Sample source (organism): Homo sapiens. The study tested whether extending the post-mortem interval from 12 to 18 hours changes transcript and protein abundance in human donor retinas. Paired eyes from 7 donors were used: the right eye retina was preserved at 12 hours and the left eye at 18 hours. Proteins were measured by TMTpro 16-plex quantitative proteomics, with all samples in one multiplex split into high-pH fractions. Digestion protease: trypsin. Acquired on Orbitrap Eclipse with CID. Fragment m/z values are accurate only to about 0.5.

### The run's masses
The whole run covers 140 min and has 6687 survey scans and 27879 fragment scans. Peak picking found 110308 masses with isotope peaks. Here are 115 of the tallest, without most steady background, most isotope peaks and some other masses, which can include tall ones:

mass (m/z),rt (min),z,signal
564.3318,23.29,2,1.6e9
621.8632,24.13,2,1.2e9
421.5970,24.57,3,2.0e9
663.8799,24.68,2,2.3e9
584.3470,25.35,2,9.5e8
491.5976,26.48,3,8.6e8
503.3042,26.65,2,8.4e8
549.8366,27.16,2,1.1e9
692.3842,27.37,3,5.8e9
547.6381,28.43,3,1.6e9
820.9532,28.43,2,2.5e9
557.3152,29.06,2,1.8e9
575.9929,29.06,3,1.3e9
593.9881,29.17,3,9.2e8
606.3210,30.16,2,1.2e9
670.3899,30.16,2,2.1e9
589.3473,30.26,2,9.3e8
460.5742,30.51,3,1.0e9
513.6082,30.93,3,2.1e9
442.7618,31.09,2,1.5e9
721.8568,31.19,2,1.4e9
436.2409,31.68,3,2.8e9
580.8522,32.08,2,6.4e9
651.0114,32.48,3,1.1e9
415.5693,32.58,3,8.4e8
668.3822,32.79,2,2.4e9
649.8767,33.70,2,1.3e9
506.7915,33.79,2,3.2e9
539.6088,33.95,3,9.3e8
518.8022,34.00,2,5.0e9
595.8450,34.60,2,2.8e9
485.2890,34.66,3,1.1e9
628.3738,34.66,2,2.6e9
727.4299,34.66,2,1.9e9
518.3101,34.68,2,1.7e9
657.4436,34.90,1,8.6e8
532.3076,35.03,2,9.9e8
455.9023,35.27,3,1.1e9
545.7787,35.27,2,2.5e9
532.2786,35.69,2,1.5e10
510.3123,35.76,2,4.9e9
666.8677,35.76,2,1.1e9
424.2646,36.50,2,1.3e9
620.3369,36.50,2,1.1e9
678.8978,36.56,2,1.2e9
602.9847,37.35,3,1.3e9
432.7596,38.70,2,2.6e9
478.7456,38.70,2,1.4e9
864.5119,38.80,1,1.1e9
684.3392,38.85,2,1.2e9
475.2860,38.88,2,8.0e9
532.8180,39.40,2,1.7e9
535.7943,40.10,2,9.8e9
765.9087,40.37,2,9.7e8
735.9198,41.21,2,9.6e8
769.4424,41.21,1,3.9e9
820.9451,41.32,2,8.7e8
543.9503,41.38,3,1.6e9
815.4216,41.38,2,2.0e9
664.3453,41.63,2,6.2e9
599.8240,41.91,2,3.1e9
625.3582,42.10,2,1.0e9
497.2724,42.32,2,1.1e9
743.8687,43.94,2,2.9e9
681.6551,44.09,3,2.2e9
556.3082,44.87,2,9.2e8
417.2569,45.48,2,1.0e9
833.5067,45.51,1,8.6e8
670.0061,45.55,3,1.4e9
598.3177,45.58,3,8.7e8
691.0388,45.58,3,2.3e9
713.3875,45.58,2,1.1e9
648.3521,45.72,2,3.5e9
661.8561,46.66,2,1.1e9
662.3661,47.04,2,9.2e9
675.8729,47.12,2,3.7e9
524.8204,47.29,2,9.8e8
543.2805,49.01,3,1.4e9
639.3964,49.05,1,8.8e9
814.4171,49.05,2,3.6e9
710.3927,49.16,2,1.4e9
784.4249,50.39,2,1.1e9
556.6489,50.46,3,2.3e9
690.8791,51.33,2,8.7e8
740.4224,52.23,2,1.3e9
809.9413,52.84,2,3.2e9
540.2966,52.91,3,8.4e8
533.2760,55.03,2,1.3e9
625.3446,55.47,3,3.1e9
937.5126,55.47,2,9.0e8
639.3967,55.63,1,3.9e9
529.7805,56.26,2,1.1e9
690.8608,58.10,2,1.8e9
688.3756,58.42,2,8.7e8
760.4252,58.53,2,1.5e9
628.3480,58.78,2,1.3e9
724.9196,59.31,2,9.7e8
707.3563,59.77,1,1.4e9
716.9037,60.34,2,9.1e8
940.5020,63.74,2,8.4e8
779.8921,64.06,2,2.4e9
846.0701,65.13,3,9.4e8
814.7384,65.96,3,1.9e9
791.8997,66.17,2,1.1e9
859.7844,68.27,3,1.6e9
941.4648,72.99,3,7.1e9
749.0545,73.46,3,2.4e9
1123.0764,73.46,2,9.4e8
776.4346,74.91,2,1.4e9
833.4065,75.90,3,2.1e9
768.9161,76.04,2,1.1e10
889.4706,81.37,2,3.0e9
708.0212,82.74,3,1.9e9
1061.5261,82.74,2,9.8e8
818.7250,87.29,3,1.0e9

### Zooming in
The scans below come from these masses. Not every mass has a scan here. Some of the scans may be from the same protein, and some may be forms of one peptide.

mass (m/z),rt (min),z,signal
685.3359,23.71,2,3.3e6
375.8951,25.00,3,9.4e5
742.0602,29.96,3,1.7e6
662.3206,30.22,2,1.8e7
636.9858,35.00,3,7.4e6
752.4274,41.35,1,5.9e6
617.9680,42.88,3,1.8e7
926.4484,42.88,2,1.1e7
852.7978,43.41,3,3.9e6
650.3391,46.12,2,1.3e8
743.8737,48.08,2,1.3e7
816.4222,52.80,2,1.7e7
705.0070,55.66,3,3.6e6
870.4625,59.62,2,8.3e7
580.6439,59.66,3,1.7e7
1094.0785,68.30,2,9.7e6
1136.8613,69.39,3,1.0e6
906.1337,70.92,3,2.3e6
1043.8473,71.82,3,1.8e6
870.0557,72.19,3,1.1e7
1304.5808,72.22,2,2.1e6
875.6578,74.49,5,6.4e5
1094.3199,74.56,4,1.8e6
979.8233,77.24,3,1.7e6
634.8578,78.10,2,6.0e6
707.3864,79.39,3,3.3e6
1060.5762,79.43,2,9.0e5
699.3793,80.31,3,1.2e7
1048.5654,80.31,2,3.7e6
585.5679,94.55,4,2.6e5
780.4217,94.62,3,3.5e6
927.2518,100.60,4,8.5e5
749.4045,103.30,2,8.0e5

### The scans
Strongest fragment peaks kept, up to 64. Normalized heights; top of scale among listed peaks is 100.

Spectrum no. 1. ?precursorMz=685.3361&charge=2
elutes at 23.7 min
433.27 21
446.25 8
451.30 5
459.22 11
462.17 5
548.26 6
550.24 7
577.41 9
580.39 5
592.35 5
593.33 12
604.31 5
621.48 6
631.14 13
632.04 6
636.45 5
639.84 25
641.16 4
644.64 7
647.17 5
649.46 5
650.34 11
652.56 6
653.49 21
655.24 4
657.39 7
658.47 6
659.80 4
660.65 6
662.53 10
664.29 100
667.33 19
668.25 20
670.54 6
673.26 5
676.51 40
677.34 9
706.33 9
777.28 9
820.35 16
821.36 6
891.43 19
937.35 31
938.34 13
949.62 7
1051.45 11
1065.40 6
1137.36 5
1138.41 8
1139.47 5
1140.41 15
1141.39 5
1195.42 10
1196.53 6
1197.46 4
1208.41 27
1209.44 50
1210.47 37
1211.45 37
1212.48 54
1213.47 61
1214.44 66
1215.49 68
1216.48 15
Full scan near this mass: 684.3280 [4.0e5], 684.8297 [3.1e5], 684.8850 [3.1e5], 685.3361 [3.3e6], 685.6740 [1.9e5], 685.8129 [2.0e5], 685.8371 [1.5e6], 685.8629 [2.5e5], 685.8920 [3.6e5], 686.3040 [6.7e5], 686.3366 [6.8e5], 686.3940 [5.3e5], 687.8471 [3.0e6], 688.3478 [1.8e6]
Match: [+304.2071]-QC[+57.0215]LNAC[+57.0215]SGR (prob. 0.99)
Source protein: Tenascin-R (TNR, Q92752)
Labelled peaks:
433.27 → b1
462.17 → y4-NH3
550.24 → y5
593.33 → b2
647.17 → y6-NH3
664.29 → y6
676.51 → prec-H2O 2+
706.33 → b3
777.28 → y7
820.35 → b4
821.36 → b4 iso1
891.43 → b5
937.35 → y8
938.34 → y8 iso1
1051.45 → b6
1138.41 → b7
1139.47 → b7 iso1
1195.42 → b8
1196.53 → b8 iso1

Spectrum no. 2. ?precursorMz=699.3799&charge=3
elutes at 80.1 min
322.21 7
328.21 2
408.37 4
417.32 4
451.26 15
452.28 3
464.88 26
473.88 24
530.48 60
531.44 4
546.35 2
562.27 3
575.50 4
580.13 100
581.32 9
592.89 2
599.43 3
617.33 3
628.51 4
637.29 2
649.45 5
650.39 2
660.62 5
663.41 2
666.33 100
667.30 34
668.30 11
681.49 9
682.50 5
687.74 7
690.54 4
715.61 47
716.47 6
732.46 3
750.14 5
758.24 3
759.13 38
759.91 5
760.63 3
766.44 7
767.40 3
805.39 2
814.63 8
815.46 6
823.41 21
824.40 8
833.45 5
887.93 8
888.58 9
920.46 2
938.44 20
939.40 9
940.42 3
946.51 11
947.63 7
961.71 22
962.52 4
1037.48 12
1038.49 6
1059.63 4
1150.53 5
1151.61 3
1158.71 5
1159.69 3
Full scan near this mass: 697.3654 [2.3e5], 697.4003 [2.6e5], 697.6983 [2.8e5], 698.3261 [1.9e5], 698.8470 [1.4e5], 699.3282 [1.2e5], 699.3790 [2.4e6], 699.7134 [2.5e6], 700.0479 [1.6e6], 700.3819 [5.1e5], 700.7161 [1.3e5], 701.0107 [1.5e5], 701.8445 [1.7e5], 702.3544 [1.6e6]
Match: [+304.2071]-AVAGETILVDGVSEEFR (prob. 0.99)
Source protein: Tenascin-R (TNR, Q92752)
Labelled peaks:
322.21 → y2
451.26 → y3
452.28 → y3 iso1
473.88 → b7 2+
530.48 → b8 2+
546.35 → b3
562.27 → y4-H2O
580.13 → b9 2+
666.33 → b11 2+
667.30 → y5
668.30 → y5 iso1
715.61 → b12 2+
732.46 → b5
759.13 → b13 2+
766.44 → y6
767.40 → y6 iso1
814.63 → b14-H2O 2+
823.41 → y7
824.40 → y7 iso1
833.45 → b6
887.93 → b15 2+
920.46 → y8-H2O
938.44 → y8
939.40 → y8 iso1
946.51 → b7
947.63 → b7 iso1
961.71 → b16 2+
1037.48 → y9
1038.49 → y9 iso1
1059.63 → b8
1150.53 → y10
1151.61 → y10 iso1
1158.71 → b9
1159.69 → b9 iso1

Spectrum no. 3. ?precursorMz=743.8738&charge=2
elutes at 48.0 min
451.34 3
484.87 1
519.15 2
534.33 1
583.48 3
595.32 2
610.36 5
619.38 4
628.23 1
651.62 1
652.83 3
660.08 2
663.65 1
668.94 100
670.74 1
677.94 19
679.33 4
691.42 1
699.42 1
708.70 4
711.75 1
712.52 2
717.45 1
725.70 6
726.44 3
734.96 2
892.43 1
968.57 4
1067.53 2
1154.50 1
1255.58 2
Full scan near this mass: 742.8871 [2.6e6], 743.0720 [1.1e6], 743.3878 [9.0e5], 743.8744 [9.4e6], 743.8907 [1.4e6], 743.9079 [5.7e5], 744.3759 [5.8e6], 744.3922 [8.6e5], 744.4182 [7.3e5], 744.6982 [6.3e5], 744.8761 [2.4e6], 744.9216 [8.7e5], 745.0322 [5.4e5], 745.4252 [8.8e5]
Match: [+304.2071]-LSSEMNTSTVN (prob. 0.85)
Source protein: Lamin-B1 (LMNB1, P20700)
Labelled peaks:
677.94 → b10 2+
734.96 → prec-H2O 2+
1067.53 → b7
1255.58 → b9

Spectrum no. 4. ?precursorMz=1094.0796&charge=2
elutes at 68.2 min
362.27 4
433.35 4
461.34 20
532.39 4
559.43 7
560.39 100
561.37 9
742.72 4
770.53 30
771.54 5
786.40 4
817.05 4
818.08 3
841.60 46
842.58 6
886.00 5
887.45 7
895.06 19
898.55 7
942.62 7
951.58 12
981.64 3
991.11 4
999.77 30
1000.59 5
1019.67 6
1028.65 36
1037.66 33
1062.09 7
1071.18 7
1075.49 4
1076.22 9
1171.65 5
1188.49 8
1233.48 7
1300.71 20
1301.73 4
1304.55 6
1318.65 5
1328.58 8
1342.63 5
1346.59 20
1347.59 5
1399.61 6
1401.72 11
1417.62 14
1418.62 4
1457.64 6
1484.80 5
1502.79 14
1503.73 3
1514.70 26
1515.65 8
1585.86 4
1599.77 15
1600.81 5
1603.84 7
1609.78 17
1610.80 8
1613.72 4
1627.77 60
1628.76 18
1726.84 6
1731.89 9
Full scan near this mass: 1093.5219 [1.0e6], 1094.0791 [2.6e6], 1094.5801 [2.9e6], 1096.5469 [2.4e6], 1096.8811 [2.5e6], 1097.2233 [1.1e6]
Match: none found

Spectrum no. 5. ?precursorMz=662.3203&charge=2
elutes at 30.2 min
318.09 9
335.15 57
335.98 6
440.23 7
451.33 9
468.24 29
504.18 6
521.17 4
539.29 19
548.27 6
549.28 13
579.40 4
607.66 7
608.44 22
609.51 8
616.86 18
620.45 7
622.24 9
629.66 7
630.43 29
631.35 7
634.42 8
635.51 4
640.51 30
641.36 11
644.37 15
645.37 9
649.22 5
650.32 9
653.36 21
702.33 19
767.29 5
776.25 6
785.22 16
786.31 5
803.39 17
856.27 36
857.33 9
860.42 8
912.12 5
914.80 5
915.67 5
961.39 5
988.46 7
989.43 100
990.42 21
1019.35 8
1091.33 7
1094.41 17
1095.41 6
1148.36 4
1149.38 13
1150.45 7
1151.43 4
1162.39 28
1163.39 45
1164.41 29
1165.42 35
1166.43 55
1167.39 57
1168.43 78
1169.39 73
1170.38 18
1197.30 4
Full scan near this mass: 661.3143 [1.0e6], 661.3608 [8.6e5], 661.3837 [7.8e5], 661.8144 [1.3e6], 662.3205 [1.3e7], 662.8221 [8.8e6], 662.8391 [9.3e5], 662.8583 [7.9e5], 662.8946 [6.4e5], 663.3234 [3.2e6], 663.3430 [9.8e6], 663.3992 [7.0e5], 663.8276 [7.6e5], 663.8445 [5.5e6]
Match: [+304.2071]-YAYTGEC[+57.0215]R (prob. 0.99)
Source protein: DNA-directed RNA polymerase II subunit RPB2 (POLR2B, P30876)
Labelled peaks:
318.09 → y2-NH3
335.15 → y2
440.23 → a1
468.24 → b1
504.18 → y4-NH3
539.29 → b2
622.24 → y5
653.36 → prec-H2O 2+
702.33 → b3
767.29 → y6-H2O
785.22 → y6
786.31 → y6 iso1
803.39 → b4
856.27 → y7
857.33 → y7 iso1
860.42 → b5
989.43 → b6
990.42 → b6 iso1
1149.38 → b7
1150.45 → b7 iso1

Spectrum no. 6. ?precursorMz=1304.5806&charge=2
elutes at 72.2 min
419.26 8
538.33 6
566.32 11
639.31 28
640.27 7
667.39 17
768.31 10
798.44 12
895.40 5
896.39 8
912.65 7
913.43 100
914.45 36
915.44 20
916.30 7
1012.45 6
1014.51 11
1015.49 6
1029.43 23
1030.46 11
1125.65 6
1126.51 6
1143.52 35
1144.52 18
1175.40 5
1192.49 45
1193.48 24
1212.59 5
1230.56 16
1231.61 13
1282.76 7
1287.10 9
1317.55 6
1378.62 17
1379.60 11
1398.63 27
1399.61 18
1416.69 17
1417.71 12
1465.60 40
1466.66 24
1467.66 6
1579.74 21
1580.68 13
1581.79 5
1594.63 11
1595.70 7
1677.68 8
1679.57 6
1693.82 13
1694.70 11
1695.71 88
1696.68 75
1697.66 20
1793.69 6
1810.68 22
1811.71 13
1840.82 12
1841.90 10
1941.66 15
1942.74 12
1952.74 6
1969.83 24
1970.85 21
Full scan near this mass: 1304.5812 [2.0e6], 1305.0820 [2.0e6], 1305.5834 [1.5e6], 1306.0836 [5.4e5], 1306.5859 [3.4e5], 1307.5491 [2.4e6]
Match: [+304.2071]-NFTMDTESSVYNFEGEDYR (prob. 0.99)
Source protein: SWI/SNF-related matrix-associated actin-dependent regulator of chromatin subfamily A member 5 (SMARCA5, O60264)
Labelled peaks:
419.26 → b1
538.33 → a2
566.32 → b2
639.31 → y5
640.27 → y5 iso1
667.39 → b3
768.31 → y6
798.44 → b4
895.40 → b5-H2O
896.39 → b5-NH3
913.43 → b5
914.45 → b5 iso1
1012.45 → y8-NH3
1014.51 → b6
1015.49 → b6 iso1
1029.43 → y8
1030.46 → y8 iso1
1125.65 → b7-H2O
1143.52 → b7
1144.52 → b7 iso1
1175.40 → y9-NH3
1192.49 → y9
1193.48 → y9 iso1
1212.59 → b8-H2O
1230.56 → b8
1231.61 → b8 iso1
1317.55 → b9
1378.62 → y11
1379.60 → y11 iso1
1398.63 → b10-H2O
1416.69 → b10
1417.71 → b10 iso1
1465.60 → y12
1466.66 → y12 iso1
1579.74 → b11
1580.68 → b11 iso1
1594.63 → y13
1595.70 → y13 iso1
1677.68 → y14-H2O
1693.82 → b12
1694.70 → b12 iso1
1695.71 → y14
1696.68 → y14 iso1
1793.69 → y15-NH3
1810.68 → y15
1811.71 → y15 iso1
1840.82 → b13
1841.90 → b13 iso1
1941.66 → y16
1942.74 → y16 iso1
1952.74 → b14-NH3
1969.83 → b14
1970.85 → b14 iso1

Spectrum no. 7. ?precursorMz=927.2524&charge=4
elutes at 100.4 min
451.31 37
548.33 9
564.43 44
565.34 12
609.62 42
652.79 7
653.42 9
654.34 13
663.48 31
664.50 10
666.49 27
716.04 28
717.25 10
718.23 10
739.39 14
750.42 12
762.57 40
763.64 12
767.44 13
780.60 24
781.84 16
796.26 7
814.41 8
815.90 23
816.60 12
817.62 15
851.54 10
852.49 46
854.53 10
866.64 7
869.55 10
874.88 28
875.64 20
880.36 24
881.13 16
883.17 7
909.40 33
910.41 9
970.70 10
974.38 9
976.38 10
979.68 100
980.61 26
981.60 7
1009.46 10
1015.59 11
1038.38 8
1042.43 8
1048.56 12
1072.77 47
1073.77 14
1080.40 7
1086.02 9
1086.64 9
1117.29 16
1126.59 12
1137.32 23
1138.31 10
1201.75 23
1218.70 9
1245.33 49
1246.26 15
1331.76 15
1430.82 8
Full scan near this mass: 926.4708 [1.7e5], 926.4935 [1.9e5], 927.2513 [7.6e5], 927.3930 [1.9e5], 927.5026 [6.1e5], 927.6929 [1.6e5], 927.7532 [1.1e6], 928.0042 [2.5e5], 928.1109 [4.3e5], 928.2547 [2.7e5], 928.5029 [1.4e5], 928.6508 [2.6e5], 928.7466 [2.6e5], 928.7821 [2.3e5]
Match: [+304.2071]-ASSEAPEELIVEAEVVDAEESPSATVVVIK[+304.2071] (prob. 0.99)
Source protein: Protein MGARP (MGARP, Q8TDB4)
Labelled peaks:
451.31 → y1
564.43 → y2
565.34 → y2 iso1
609.62 → y9 2+
652.79 → y10 2+
663.48 → y3
664.50 → y3 iso1
750.42 → b5
762.57 → y4
763.64 → y4 iso1
817.62 → y13 2+
970.70 → b16-H2O 2+
974.38 → y16 2+
976.38 → b7
979.68 → b16 2+
1038.38 → y17 2+
1072.77 → b18 2+
1137.32 → b19 2+
1201.75 → b20 2+
1218.70 → b9
1331.76 → b10
1430.82 → b11

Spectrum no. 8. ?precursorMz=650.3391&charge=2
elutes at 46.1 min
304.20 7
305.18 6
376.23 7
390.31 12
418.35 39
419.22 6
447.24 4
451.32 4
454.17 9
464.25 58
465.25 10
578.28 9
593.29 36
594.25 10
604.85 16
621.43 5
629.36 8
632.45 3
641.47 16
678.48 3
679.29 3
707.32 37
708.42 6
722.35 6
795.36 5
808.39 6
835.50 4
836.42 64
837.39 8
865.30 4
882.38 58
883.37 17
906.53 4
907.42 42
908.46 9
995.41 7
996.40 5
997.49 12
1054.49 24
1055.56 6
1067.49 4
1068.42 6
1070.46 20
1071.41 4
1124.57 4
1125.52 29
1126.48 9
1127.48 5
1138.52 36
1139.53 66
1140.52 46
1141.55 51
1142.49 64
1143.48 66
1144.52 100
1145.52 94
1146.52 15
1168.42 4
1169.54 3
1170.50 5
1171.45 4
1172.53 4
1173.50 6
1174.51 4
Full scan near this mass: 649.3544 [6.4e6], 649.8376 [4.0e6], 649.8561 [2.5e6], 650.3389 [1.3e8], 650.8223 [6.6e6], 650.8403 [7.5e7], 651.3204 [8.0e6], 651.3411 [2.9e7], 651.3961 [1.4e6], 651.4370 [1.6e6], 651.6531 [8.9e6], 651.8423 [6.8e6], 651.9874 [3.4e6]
Match: [+304.2071]-IC[+57.0215]EEAFAR (prob. 0.99)
Source protein: 2-oxoglutarate dehydrogenase complex component E1 (OGDH, Q02218)
Labelled peaks:
376.23 → y3-NH3
390.31 → a1
418.35 → b1
419.22 → b1 iso1
447.24 → y4-NH3
464.25 → y4
465.25 → y4 iso1
578.28 → b2
593.29 → y5
594.25 → y5 iso1
641.47 → prec-H2O 2+
679.29 → a3
707.32 → b3
708.42 → b3 iso1
722.35 → y6
808.39 → a4
836.42 → b4
837.39 → b4 iso1
865.30 → y7-NH3
882.38 → y7
883.37 → y7 iso1
907.42 → b5
908.46 → b5 iso1
1054.49 → b6
1055.56 → b6 iso1
1125.52 → b7
1126.48 → b7 iso1

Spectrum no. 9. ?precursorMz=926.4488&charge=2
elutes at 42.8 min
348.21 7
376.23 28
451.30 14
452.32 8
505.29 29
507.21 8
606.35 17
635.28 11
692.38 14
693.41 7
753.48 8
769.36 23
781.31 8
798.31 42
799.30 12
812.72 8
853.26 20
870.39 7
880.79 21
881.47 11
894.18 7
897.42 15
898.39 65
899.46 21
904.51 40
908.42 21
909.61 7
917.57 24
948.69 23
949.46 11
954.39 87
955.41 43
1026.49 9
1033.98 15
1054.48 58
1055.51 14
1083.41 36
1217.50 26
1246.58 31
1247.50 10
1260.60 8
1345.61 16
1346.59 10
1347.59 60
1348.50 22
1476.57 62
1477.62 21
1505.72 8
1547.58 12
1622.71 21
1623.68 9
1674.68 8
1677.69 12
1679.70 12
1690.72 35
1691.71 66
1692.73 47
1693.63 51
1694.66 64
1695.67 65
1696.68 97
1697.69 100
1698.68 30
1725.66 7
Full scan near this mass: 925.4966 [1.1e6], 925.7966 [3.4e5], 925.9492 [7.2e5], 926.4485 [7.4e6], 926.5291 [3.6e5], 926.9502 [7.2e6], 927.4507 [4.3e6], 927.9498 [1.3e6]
Match: [+304.2071]-AETYEGVYQC[+57.0215]TAR (prob. 0.99)
Source protein: Neuronal cell adhesion molecule (NRCAM, Q92823)
Labelled peaks:
348.21 → a1
376.23 → b1
505.29 → b2
507.21 → y4
606.35 → b3
635.28 → y5
769.36 → b4
781.31 → y6-NH3
798.31 → y6
799.30 → y6 iso1
870.39 → a5
897.42 → y7
898.39 → b5
899.46 → b5 iso1
917.57 → prec-H2O 2+
954.39 → y8
1026.49 → a7
1054.48 → b7
1055.51 → b7 iso1
1083.41 → y9
1217.50 → b8
1246.58 → y10
1247.50 → y10 iso1
1345.61 → b9
1346.59 → b9 iso1
1347.59 → y11
1348.50 → y11 iso1
1476.57 → y12
1477.62 → y12 iso1
1505.72 → b10
1677.69 → b12

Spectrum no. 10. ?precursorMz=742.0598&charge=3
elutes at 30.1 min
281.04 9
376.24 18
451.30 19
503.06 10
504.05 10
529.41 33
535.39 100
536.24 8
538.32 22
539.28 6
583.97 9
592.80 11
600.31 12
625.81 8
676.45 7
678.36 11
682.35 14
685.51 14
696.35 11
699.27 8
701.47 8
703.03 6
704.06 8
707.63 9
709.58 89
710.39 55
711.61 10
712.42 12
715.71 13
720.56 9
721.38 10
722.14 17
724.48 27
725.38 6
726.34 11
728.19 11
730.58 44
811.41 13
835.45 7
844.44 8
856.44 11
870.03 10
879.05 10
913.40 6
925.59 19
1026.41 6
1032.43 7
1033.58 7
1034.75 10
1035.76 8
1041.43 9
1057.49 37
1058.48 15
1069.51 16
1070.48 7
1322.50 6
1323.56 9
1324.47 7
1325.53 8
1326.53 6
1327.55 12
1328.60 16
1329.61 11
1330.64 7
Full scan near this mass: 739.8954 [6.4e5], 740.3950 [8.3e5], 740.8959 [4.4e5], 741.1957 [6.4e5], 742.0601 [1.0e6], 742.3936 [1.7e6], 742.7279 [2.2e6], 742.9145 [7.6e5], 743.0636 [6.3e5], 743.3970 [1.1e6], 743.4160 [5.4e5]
Match: unidentified

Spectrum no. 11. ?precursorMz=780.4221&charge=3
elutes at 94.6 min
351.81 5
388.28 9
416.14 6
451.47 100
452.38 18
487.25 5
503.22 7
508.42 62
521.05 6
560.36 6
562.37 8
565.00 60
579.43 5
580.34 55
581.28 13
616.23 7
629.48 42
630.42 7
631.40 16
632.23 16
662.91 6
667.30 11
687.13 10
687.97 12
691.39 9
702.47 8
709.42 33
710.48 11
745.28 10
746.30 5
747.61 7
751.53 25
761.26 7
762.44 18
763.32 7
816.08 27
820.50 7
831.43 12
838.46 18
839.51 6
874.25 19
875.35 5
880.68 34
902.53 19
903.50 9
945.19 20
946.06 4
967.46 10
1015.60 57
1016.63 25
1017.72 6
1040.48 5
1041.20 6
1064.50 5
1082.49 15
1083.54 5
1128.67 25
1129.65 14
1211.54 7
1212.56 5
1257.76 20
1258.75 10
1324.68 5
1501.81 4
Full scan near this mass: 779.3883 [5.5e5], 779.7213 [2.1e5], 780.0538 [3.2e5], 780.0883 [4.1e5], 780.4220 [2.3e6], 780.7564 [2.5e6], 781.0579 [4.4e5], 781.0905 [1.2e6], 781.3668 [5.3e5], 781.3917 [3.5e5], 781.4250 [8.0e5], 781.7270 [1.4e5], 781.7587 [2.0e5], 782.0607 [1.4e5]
Match: [+304.2071]-ALAAAEAILEDEEEEK[+304.2071] (prob. 0.99)
Source protein: Protein FAM161A (FAM161A, Q3B820)
Labelled peaks:
451.47 → y1
452.38 → y1 iso1
508.42 → b8 2+
560.36 → b3
562.37 → y2-H2O
565.00 → b9 2+
580.34 → y2
581.28 → y2 iso1
629.48 → b10 2+
631.40 → b4
662.91 → y8 2+
687.13 → b11 2+
691.39 → y3-H2O
702.47 → b5
709.42 → y3
710.48 → y3 iso1
751.53 → b12 2+
816.08 → b13 2+
820.50 → y4-H2O
831.43 → b6
838.46 → y4
839.51 → y4 iso1
880.68 → b14 2+
902.53 → b7
903.50 → b7 iso1
945.19 → b15 2+
967.46 → y5
1015.60 → b8
1016.63 → b8 iso1
1064.50 → y6-H2O
1082.49 → y6
1083.54 → y6 iso1
1128.67 → b9
1129.65 → b9 iso1
1211.54 → y7
1212.56 → y7 iso1
1257.76 → b10
1258.75 → b10 iso1
1324.68 → y8
1501.81 → b12

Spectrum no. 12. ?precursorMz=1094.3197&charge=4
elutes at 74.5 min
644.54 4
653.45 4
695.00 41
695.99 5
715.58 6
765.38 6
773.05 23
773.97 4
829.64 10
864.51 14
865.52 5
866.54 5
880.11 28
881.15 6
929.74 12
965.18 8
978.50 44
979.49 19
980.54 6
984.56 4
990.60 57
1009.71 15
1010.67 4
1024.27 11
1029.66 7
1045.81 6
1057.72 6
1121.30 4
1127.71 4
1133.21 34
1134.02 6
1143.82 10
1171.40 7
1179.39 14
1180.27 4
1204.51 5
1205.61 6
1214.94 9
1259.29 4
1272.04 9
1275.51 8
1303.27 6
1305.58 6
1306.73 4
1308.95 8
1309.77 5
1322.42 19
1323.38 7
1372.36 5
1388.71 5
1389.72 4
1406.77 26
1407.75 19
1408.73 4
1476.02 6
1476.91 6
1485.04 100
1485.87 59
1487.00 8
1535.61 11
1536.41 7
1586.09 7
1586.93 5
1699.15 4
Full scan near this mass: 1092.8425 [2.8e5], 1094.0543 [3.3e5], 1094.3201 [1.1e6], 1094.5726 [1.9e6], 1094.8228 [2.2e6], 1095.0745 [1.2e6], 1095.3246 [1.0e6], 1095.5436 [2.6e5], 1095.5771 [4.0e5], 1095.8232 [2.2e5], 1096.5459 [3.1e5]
Match: [+304.2071]-ETTEVNPETTPEVTNAALDEAVTIDNDK[+304.2071]DTTK[+304.2071] (prob. 0.99)
Source protein: Protein MGARP (MGARP, Q8TDB4)
Labelled peaks:
653.45 → y3
715.58 → y7 2+
765.38 → b4
773.05 → y8 2+
829.64 → y9 2+
864.51 → b5
865.52 → b5 iso1
880.11 → y10 2+
929.74 → y11 2+
978.50 → b6
979.49 → b6 iso1
990.60 → y22 3+
1009.71 → b16 2+
1024.27 → y23 3+
1029.66 → y13 2+
1133.21 → y26 3+
1143.82 → y15 2+
1179.39 → y16 2+
1204.51 → b8
1214.94 → y17 2+ or b20-H2O 2+
1259.29 → b21 2+
1272.04 → y18 2+
1305.58 → b9
1306.73 → b9 iso1
1322.42 → y19 2+
1388.71 → b10-H2O
1406.77 → b10
1407.75 → b10 iso1
1485.04 → y22 2+
1535.61 → y23 2+
1586.09 → y24 2+
1699.15 → y26 2+

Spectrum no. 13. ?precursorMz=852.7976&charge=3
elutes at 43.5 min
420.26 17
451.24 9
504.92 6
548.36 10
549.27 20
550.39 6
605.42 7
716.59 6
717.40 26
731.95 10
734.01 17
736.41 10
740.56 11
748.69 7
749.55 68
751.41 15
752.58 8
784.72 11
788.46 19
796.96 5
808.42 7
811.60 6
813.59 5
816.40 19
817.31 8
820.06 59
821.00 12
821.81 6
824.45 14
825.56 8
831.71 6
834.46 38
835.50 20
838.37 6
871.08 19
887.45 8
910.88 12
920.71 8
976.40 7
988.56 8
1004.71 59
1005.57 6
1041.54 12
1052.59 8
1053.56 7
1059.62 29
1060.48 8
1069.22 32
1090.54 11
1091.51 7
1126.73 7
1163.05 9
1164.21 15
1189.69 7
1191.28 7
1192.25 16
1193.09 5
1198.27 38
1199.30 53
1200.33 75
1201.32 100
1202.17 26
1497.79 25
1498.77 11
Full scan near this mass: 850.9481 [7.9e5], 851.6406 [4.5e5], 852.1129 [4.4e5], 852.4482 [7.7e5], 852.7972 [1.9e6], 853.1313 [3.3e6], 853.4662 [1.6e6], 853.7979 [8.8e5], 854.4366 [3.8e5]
Match: [+304.2071]-DEPAVATAPPGRPQEMGPK[+304.2071] (prob. 0.99)
Source protein: Isoform 4 of Cyclic nucleotide-gated channel beta-1 (CNGB1, Q14028-4)
Labelled peaks:
420.26 → b1
451.24 → y1
548.36 → y2
549.27 → b2
550.39 → b2 iso1
605.42 → y3
717.40 → b4
734.01 → b12 2+
736.41 → y4
740.56 → y11-H2O 2+
749.55 → y11 2+
788.46 → a5
816.40 → b5
817.31 → b5 iso1
871.08 → y14 2+
887.45 → b6
910.88 → b15 2+
920.71 → y15 2+
988.56 → b7
1004.71 → y17 2+
1041.54 → b8-H2O
1059.62 → b8
1060.48 → b8 iso1
1069.22 → y18 2+
1090.54 → y7
1091.51 → y7 iso1
1497.79 → y11
1498.77 → y11 iso1

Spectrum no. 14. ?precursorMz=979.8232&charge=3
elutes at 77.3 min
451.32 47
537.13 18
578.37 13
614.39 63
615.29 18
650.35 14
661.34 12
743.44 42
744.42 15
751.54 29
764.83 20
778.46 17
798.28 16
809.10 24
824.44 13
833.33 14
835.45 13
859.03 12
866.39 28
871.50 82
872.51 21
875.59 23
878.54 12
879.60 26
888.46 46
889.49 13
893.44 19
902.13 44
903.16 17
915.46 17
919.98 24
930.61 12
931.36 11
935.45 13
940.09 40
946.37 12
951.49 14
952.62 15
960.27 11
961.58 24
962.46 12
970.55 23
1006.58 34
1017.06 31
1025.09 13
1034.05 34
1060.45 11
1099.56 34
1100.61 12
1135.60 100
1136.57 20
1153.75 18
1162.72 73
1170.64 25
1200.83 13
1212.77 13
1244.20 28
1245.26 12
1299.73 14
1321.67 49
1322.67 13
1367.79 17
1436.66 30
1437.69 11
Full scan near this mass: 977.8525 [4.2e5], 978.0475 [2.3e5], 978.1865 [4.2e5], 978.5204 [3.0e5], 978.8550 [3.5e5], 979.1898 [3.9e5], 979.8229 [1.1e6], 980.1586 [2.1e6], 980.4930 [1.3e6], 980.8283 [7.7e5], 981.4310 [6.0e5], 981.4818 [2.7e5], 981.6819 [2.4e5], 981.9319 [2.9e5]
Match: [+304.2071]-TATSLDLEWDN[+0.9840]SEAEVQEYK[+304.2071] (prob. 0.85)
Source protein: Tenascin-R (TNR, Q92752)
Labelled peaks:
451.32 → y1
578.37 → b3
614.39 → y2
615.29 → y2 iso1
650.35 → y8 2+
743.44 → y3
744.42 → y3 iso1
751.54 → y10 2+
778.46 → b5
809.10 → y11 2+
871.50 → y4
872.51 → y4 iso1
902.13 → y12 2+
919.98 → b14 2+
970.55 → y5
1006.58 → b7
1025.09 → b16-H2O 2+
1034.05 → b16 2+
1099.56 → y6
1100.61 → y6 iso1
1135.60 → b8
1136.57 → b8 iso1
1162.72 → b18 2+
1170.64 → y7
1244.20 → b19 2+
1299.73 → y8
1321.67 → b9
1322.67 → b9 iso1
1436.66 → b10
1437.69 → b10 iso1

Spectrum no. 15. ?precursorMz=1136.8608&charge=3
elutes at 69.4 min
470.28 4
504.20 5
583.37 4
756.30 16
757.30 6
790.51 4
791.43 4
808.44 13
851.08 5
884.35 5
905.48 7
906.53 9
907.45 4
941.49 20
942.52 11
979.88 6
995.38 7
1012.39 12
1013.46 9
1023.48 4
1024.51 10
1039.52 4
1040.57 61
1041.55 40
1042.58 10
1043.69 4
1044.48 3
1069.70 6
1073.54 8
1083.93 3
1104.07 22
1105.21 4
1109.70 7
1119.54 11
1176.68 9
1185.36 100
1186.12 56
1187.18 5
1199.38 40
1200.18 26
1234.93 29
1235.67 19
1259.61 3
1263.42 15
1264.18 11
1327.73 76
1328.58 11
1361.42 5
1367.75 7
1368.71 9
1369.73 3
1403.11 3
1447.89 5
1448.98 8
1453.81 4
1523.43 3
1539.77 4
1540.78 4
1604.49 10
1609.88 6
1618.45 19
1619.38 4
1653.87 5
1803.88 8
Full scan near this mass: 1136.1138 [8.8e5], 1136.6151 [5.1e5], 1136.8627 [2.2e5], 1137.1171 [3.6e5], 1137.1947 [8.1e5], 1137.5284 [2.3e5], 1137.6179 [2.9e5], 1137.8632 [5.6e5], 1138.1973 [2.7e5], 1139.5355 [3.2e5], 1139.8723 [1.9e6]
Match: [+304.2071]-YDGSTIVPGEQGAEYQHFIQQC[+47.9847]TDDVR (prob. 0.40)
Source protein: Coactosin-like protein (COTL1, Q14019), if the peptide is right
Labelled peaks:
504.20 → y4
583.37 → b2
756.30 → y6
757.30 → y6 iso1
851.08 → y13 2+
884.35 → y7
906.53 → y14-H2O 2+
941.49 → b6
942.52 → b6 iso1
995.38 → y8-NH3
1012.39 → y8
1013.46 → y8 iso1
1040.57 → b7
1041.55 → b7 iso1
1109.70 → a8
1119.54 → b8-H2O
1176.68 → b9-H2O or y20-NH3 2+
1185.36 → y20 2+
1199.38 → b19 2+
1234.93 → y21 2+
1263.42 → b20 2+

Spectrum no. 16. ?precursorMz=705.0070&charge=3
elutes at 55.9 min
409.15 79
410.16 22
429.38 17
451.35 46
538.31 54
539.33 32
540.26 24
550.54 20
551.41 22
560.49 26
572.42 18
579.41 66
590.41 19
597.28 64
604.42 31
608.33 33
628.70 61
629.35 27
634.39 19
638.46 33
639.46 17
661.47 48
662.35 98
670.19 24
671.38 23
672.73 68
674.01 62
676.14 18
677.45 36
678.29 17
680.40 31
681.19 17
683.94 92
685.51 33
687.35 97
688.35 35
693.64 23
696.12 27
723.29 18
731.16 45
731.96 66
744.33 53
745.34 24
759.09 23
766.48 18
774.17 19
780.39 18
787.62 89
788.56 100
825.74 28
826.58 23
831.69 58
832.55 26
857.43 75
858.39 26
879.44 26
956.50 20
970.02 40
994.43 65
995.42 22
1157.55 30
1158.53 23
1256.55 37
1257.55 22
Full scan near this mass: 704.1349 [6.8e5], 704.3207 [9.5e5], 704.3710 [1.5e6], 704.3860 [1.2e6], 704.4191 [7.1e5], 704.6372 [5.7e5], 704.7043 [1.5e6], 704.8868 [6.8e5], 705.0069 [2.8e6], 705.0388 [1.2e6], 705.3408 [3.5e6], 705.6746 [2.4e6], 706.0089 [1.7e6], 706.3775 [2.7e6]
Match: [+304.2071]-SSEN[+0.9840]GVDYVIM[+15.9949]GMPHR (prob. 0.98)
Source protein: 2-oxoglutarate dehydrogenase complex component E1 (OGDH, Q02218)
Labelled peaks:
409.15 → y3
410.16 → y3 iso1
429.38 → y7 2+
451.35 → a2
540.26 → y4
560.49 → y9 2+
579.41 → b8 2+
597.28 → y5
608.33 → b3
628.70 → b9 2+
685.51 → b10 2+
696.12 → y12 2+
723.29 → b4
744.33 → y6
745.34 → y6 iso1
759.09 → b11 2+
780.39 → b5
787.62 → b12 2+
857.43 → y7
858.39 → y7 iso1
879.44 → b6
956.50 → y8
970.02 → b15 2+
994.43 → b7
995.42 → b7 iso1
1157.55 → b8
1158.53 → b8 iso1
1256.55 → b9
1257.55 → b9 iso1

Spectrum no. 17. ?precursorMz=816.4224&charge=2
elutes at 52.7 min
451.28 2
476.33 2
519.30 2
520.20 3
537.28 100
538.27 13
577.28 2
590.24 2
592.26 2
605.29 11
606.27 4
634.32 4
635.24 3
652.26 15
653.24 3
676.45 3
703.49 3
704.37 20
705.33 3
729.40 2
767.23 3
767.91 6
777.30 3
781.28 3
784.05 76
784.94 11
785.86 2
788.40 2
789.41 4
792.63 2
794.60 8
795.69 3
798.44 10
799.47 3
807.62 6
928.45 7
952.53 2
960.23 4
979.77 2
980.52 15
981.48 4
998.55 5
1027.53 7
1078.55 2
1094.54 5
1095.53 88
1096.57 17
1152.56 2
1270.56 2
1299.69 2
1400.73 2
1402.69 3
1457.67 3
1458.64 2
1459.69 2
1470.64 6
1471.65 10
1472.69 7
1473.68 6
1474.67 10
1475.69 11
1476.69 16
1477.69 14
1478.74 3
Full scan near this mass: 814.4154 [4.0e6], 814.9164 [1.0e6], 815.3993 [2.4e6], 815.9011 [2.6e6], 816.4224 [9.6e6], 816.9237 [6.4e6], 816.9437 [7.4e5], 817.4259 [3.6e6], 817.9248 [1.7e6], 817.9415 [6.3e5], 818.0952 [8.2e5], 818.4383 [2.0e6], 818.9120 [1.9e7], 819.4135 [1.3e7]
Match: [+304.2071]-GNEVLYN[+0.9840]GFTGR (prob. 0.99)
Source protein: DNA-directed RNA polymerase II subunit RPB2 (POLR2B, P30876)
Labelled peaks:
476.33 → b2
519.30 → y5-H2O
520.20 → y5-NH3
537.28 → y5
538.27 → y5 iso1
577.28 → a3
605.29 → b3
606.27 → b3 iso1
634.32 → y6-H2O
652.26 → y6
653.24 → y6 iso1
676.45 → a4
704.37 → b4
705.33 → b4 iso1
789.41 → a5
928.45 → y8
952.53 → a6
980.52 → b6
981.48 → b6 iso1
1027.53 → y9
1078.55 → b7-NH3
1095.53 → b7
1096.57 → b7 iso1
1152.56 → b8
1270.56 → y11
1299.69 → b9
1400.73 → b10
1457.67 → b11
1458.64 → b11 iso1

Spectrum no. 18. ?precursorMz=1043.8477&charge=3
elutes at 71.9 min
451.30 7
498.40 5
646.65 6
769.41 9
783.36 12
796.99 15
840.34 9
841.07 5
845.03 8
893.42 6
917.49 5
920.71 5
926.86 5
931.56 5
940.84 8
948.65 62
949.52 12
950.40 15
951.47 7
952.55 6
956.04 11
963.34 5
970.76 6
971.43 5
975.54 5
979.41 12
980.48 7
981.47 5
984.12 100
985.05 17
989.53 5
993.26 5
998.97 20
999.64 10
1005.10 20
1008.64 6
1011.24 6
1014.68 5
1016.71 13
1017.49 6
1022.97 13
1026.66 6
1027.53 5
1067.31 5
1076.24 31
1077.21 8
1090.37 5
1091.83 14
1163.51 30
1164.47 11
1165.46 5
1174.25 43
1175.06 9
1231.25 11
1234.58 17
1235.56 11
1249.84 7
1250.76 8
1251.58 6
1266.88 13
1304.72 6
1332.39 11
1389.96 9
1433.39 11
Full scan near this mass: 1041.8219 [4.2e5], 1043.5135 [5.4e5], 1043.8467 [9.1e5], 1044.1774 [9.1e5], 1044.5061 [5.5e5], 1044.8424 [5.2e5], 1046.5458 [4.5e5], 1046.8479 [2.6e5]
Match: [+304.2071]-EK[+304.2071]EPAEGNESSEAPSPVNAMN[+0.9840]SFV (prob. 0.75); [+304.2071]-EK[+304.2071]EPAEGNESSEAPSPVN[+0.9840]AMNSFV (prob. 0.20)
Source protein: Neuronal cell adhesion molecule (NRCAM, Q92823)
Labelled peaks under the best match:
498.40 → b3 2+
783.36 → y7
796.99 → b9 2+
840.34 → b10 2+
948.65 → b12 2+
979.41 → y9
980.48 → y9 iso1
984.12 → b13 2+
1076.24 → b15 2+
1163.51 → y11
1164.47 → y11 iso1
1174.25 → b17 2+
1231.25 → b18 2+
1234.58 → y12
1235.56 → y12 iso1
1266.88 → b19 2+
1332.39 → b20 2+
1389.96 → b21 2+
1433.39 → b22 2+

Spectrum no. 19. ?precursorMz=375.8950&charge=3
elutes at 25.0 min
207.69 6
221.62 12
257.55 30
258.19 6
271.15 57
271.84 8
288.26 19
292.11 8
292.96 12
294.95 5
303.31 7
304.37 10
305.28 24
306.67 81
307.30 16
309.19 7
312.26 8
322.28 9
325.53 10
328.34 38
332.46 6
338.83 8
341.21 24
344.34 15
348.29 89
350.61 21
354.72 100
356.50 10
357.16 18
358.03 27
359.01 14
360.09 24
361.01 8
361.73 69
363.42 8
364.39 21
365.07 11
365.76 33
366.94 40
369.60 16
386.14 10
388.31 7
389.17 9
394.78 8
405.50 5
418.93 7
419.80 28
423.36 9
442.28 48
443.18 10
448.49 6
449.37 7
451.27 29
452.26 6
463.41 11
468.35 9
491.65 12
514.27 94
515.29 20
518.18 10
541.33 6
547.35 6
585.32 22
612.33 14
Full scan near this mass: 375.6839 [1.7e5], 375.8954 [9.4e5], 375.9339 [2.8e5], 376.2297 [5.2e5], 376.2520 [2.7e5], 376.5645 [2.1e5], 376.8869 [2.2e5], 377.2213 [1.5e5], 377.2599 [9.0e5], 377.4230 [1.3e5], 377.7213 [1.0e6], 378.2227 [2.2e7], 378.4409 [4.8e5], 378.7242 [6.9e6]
Match: [+304.2071]-HVAPEIR (prob. 0.75)
Source protein: PWWP domain-containing protein 2B (PWWP2B, Q6NUJ5), if the peptide is right
Labelled peaks:
257.55 → y4 2+
271.15 → b2 2+ or y2-NH3
288.26 → y2
306.67 → b3 2+
419.80 → b5 2+
442.28 → b1
443.18 → b1 iso1
514.27 → y4
515.29 → y4 iso1
541.33 → b2
585.32 → y5
612.33 → b3

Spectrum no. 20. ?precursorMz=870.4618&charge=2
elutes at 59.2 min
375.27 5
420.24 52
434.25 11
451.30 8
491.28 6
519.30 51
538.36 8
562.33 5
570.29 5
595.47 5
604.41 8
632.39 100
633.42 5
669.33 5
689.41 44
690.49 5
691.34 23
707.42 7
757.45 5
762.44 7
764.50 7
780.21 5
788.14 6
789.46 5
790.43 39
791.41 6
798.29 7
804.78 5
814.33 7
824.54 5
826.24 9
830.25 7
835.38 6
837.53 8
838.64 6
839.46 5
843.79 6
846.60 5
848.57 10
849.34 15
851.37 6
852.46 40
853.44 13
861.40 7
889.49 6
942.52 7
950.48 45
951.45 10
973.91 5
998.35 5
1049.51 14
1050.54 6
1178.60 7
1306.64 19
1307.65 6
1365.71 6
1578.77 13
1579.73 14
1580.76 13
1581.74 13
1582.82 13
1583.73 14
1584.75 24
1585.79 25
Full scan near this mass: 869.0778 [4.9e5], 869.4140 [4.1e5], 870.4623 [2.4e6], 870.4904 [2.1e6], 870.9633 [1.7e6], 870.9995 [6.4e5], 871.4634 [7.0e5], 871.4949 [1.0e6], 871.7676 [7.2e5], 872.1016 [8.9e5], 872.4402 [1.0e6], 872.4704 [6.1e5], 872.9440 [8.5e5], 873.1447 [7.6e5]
Match: [+304.2071]-EQEVPTFTELSR (prob. 0.99)
Source protein: DNA/RNA-binding protein KIN17 (KIN, O60870)
Labelled peaks:
375.27 → y3
434.25 → b1
562.33 → b2
691.34 → b3
762.44 → a4
790.43 → b4
791.41 → b4 iso1
835.38 → y7-H2O
853.44 → y7
861.40 → prec-H2O 2+
950.48 → y8
951.45 → y8 iso1
1049.51 → y9
1050.54 → y9 iso1
1178.60 → y10
1306.64 → y11
1307.65 → y11 iso1
1365.71 → b9

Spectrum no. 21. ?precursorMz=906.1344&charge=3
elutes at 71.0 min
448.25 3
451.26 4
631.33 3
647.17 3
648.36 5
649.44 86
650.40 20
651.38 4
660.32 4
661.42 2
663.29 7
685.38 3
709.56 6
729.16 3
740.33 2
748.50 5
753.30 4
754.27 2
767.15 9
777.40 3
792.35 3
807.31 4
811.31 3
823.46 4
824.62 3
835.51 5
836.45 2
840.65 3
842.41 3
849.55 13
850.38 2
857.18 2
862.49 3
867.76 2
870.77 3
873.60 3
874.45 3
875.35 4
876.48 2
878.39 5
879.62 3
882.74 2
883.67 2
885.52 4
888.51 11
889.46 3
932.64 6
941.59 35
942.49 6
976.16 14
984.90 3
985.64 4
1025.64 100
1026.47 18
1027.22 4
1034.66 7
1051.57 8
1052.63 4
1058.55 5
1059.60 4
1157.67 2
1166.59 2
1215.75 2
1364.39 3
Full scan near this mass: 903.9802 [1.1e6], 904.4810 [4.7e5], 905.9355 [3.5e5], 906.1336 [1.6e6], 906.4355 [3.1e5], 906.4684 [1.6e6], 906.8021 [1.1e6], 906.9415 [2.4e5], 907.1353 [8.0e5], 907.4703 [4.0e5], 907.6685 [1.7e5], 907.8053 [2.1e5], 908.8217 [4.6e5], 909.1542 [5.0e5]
Match: [+304.2071]-QNLYDLDEDDDGIASVPTK[+304.2071] (prob. 0.99)
Source protein: Polymerase delta-interacting protein 3 (POLDIP3, Q9BY77)
Labelled peaks:
451.26 → y1
649.44 → y3
650.40 → y3 iso1
660.32 → b3
661.42 → b3 iso1
748.50 → y4
767.15 → y12-H2O 2+
823.46 → b4
824.62 → b4 iso1
835.51 → y5
836.45 → y5 iso1
849.55 → b12 2+
888.51 → y6-H2O
889.46 → y6-H2O iso1
941.59 → b14 2+
976.16 → b15-H2O 2+
984.90 → b15 2+
1025.64 → b16-H2O 2+
1051.57 → b6
1052.63 → b6 iso1
1166.59 → b7

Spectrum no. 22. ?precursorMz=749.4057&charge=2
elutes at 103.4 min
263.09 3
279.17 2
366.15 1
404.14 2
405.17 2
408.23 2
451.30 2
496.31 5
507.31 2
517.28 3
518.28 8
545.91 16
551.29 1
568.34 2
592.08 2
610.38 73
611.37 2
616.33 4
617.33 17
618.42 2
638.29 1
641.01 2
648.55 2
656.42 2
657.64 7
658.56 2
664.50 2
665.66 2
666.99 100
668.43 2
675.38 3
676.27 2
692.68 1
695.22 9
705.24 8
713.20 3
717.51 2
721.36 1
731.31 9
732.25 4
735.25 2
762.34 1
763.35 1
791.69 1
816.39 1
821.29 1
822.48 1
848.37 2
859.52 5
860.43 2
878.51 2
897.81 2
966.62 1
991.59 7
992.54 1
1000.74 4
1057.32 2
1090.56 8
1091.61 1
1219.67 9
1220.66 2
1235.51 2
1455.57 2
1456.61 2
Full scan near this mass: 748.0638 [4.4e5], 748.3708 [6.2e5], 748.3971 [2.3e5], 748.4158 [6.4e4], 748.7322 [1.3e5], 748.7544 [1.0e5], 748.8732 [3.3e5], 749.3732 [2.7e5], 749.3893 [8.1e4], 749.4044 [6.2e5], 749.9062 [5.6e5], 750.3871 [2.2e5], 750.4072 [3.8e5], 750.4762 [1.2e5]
Match: [+304.2071]-VTEEDIVELF (prob. 0.90)
Source protein: Polymerase delta-interacting protein 3 (POLDIP3, Q9BY77)
Labelled peaks:
616.33 → b3-H2O
617.33 → b3-NH3
618.42 → b3-NH3 iso1
991.59 → b6
992.54 → b6 iso1
1090.56 → b7
1091.61 → b7 iso1
1219.67 → b8
1220.66 → b8 iso1

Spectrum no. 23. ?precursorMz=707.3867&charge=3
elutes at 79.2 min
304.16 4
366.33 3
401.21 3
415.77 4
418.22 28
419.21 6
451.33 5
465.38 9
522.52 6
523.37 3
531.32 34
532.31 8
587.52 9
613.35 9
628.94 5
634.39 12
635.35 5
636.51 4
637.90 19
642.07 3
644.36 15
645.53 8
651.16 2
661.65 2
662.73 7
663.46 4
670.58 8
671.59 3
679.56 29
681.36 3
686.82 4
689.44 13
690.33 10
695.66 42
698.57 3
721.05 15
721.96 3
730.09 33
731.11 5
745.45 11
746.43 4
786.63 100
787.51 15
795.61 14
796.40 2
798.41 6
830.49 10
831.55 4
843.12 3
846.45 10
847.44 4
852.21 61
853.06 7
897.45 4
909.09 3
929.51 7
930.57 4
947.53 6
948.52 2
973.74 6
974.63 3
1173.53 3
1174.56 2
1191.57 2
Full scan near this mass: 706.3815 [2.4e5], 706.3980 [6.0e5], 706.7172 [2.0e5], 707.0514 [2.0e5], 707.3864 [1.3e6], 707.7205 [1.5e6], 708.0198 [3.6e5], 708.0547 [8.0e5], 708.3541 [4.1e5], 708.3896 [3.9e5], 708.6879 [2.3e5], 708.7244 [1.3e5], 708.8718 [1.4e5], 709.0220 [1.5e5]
Match: [+304.2071]-SELPVVDETTTLLNER (prob. 0.99)
Source protein: Metal transporter CNNM4 (CNNM4, Q6P4Q7)
Labelled peaks:
304.16 → y2
401.21 → y3-NH3
418.22 → y3
419.21 → y3 iso1
465.38 → y8-H2O 2+ or b6 2+
531.32 → y4
532.31 → y4 iso1
587.52 → b8 2+ or y10-H2O 2+
634.39 → b3
635.35 → b3 iso1
637.90 → b9 2+
644.36 → y5
645.53 → y5 iso1
679.56 → b10-H2O 2+
695.66 → y12 2+
730.09 → b11-H2O 2+
745.45 → y6
746.43 → y6 iso1
786.63 → b12-H2O 2+
795.61 → b12 2+
830.49 → b5
831.55 → b5 iso1
846.45 → y7
847.44 → y7 iso1
852.21 → b13 2+
909.09 → b14 2+
947.53 → y8
948.52 → y8 iso1
1191.57 → y10

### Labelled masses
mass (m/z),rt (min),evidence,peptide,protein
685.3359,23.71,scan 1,[+304.2071]-QC[+57.0215]LNAC[+57.0215]SGR,TNR
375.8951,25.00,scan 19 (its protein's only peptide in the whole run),[+304.2071]-HVAPEIR (uncertain),"PWWP2B, if the peptide is right (rests on one peptide)"
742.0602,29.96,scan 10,unassigned,-
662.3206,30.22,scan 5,[+304.2071]-YAYTGEC[+57.0215]R,POLR2B
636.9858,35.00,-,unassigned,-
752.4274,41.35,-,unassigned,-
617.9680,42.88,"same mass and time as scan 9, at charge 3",[+304.2071]-AETYEGVYQC[+57.0215]TAR,NRCAM
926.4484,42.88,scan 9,[+304.2071]-AETYEGVYQC[+57.0215]TAR,NRCAM
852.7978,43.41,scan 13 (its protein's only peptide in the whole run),[+304.2071]-DEPAVATAPPGRPQEMGPK[+304.2071],CNGB1 (rests on one peptide)
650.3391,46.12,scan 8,[+304.2071]-IC[+57.0215]EEAFAR,OGDH
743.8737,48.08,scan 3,[+304.2071]-LSSEMNTSTVN,LMNB1
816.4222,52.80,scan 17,[+304.2071]-GNEVLYN[+0.9840]GFTGR,POLR2B
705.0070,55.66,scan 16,[+304.2071]-SSEN[+0.9840]GVDYVIM[+15.9949]GMPHR,OGDH
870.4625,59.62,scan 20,[+304.2071]-EQEVPTFTELSR,KIN
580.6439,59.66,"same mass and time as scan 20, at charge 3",[+304.2071]-EQEVPTFTELSR,KIN
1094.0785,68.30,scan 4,unassigned,-
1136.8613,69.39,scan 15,[+304.2071]-YDGSTIVPGEQGAEYQHFIQQC[+47.9847]TDDVR (only a guess),"COTL1, if the peptide is right"
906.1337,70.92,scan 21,[+304.2071]-QNLYDLDEDDDGIASVPTK[+304.2071],POLDIP3
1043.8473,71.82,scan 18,[+304.2071]-EK[+304.2071]EPAEGNESSEAPSPVNAMN[+0.9840]SFV (site uncertain),NRCAM
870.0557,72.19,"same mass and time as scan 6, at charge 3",[+304.2071]-NFTMDTESSVYNFEGEDYR,SMARCA5
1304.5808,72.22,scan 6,[+304.2071]-NFTMDTESSVYNFEGEDYR,SMARCA5
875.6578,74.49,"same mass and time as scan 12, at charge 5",[+304.2071]-ETTEVNPETTPEVTNAALDEAVTIDNDK[+304.2071]DTTK[+304.2071],MGARP
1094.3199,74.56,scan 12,[+304.2071]-ETTEVNPETTPEVTNAALDEAVTIDNDK[+304.2071]DTTK[+304.2071],MGARP
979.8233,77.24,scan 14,[+304.2071]-TATSLDLEWDN[+0.9840]SEAEVQEYK[+304.2071],TNR
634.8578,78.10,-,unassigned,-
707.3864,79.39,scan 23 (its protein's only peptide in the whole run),[+304.2071]-SELPVVDETTTLLNER,CNNM4 (rests on one peptide)
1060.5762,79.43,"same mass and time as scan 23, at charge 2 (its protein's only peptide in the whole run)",[+304.2071]-SELPVVDETTTLLNER,CNNM4 (rests on one peptide)
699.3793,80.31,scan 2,[+304.2071]-AVAGETILVDGVSEEFR,TNR
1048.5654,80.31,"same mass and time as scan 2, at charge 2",[+304.2071]-AVAGETILVDGVSEEFR,TNR
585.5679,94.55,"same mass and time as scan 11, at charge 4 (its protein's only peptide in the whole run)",[+304.2071]-ALAAAEAILEDEEEEK[+304.2071],FAM161A (rests on one peptide)
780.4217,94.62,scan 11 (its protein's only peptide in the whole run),[+304.2071]-ALAAAEAILEDEEEEK[+304.2071],FAM161A (rests on one peptide)
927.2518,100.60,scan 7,[+304.2071]-ASSEAPEELIVEAEVVDAEESPSATVVVIK[+304.2071],MGARP
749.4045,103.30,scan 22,[+304.2071]-VTEEDIVELF,POLDIP3

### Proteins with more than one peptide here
- Scans 1, 2 and 14: 3 peptides of Tenascin-R (TNR, Q92752). These scans cover residues 296-304, 606-625 and 991-1007 of its 1358 residues.
- Scans 5 and 17: 2 peptides of DNA-directed RNA polymerase II subunit RPB2 (POLR2B, P30876). These scans cover residues 215-222 and 1024-1035 of its 1174 residues.
- Scans 7 and 12: 2 peptides of Protein MGARP (MGARP, Q8TDB4). These scans cover residues 105-134 and 167-198 of its 240 residues.
- Scans 8 and 16: 2 peptides of 2-oxoglutarate dehydrogenase complex component E1 (OGDH, Q02218). These scans cover residues 297-312 and 565-572 of its 1023 residues.
- Scans 9 and 18: 2 peptides of Neuronal cell adhesion molecule (NRCAM, Q92823). These scans cover residues 114-126 and 1281-1304 of its 1304 residues.
- Scans 21 and 22: 2 peptides of Polymerase delta-interacting protein 3 (POLDIP3, Q9BY77). These scans cover residues 179-197 and 291-300 of its 421 residues.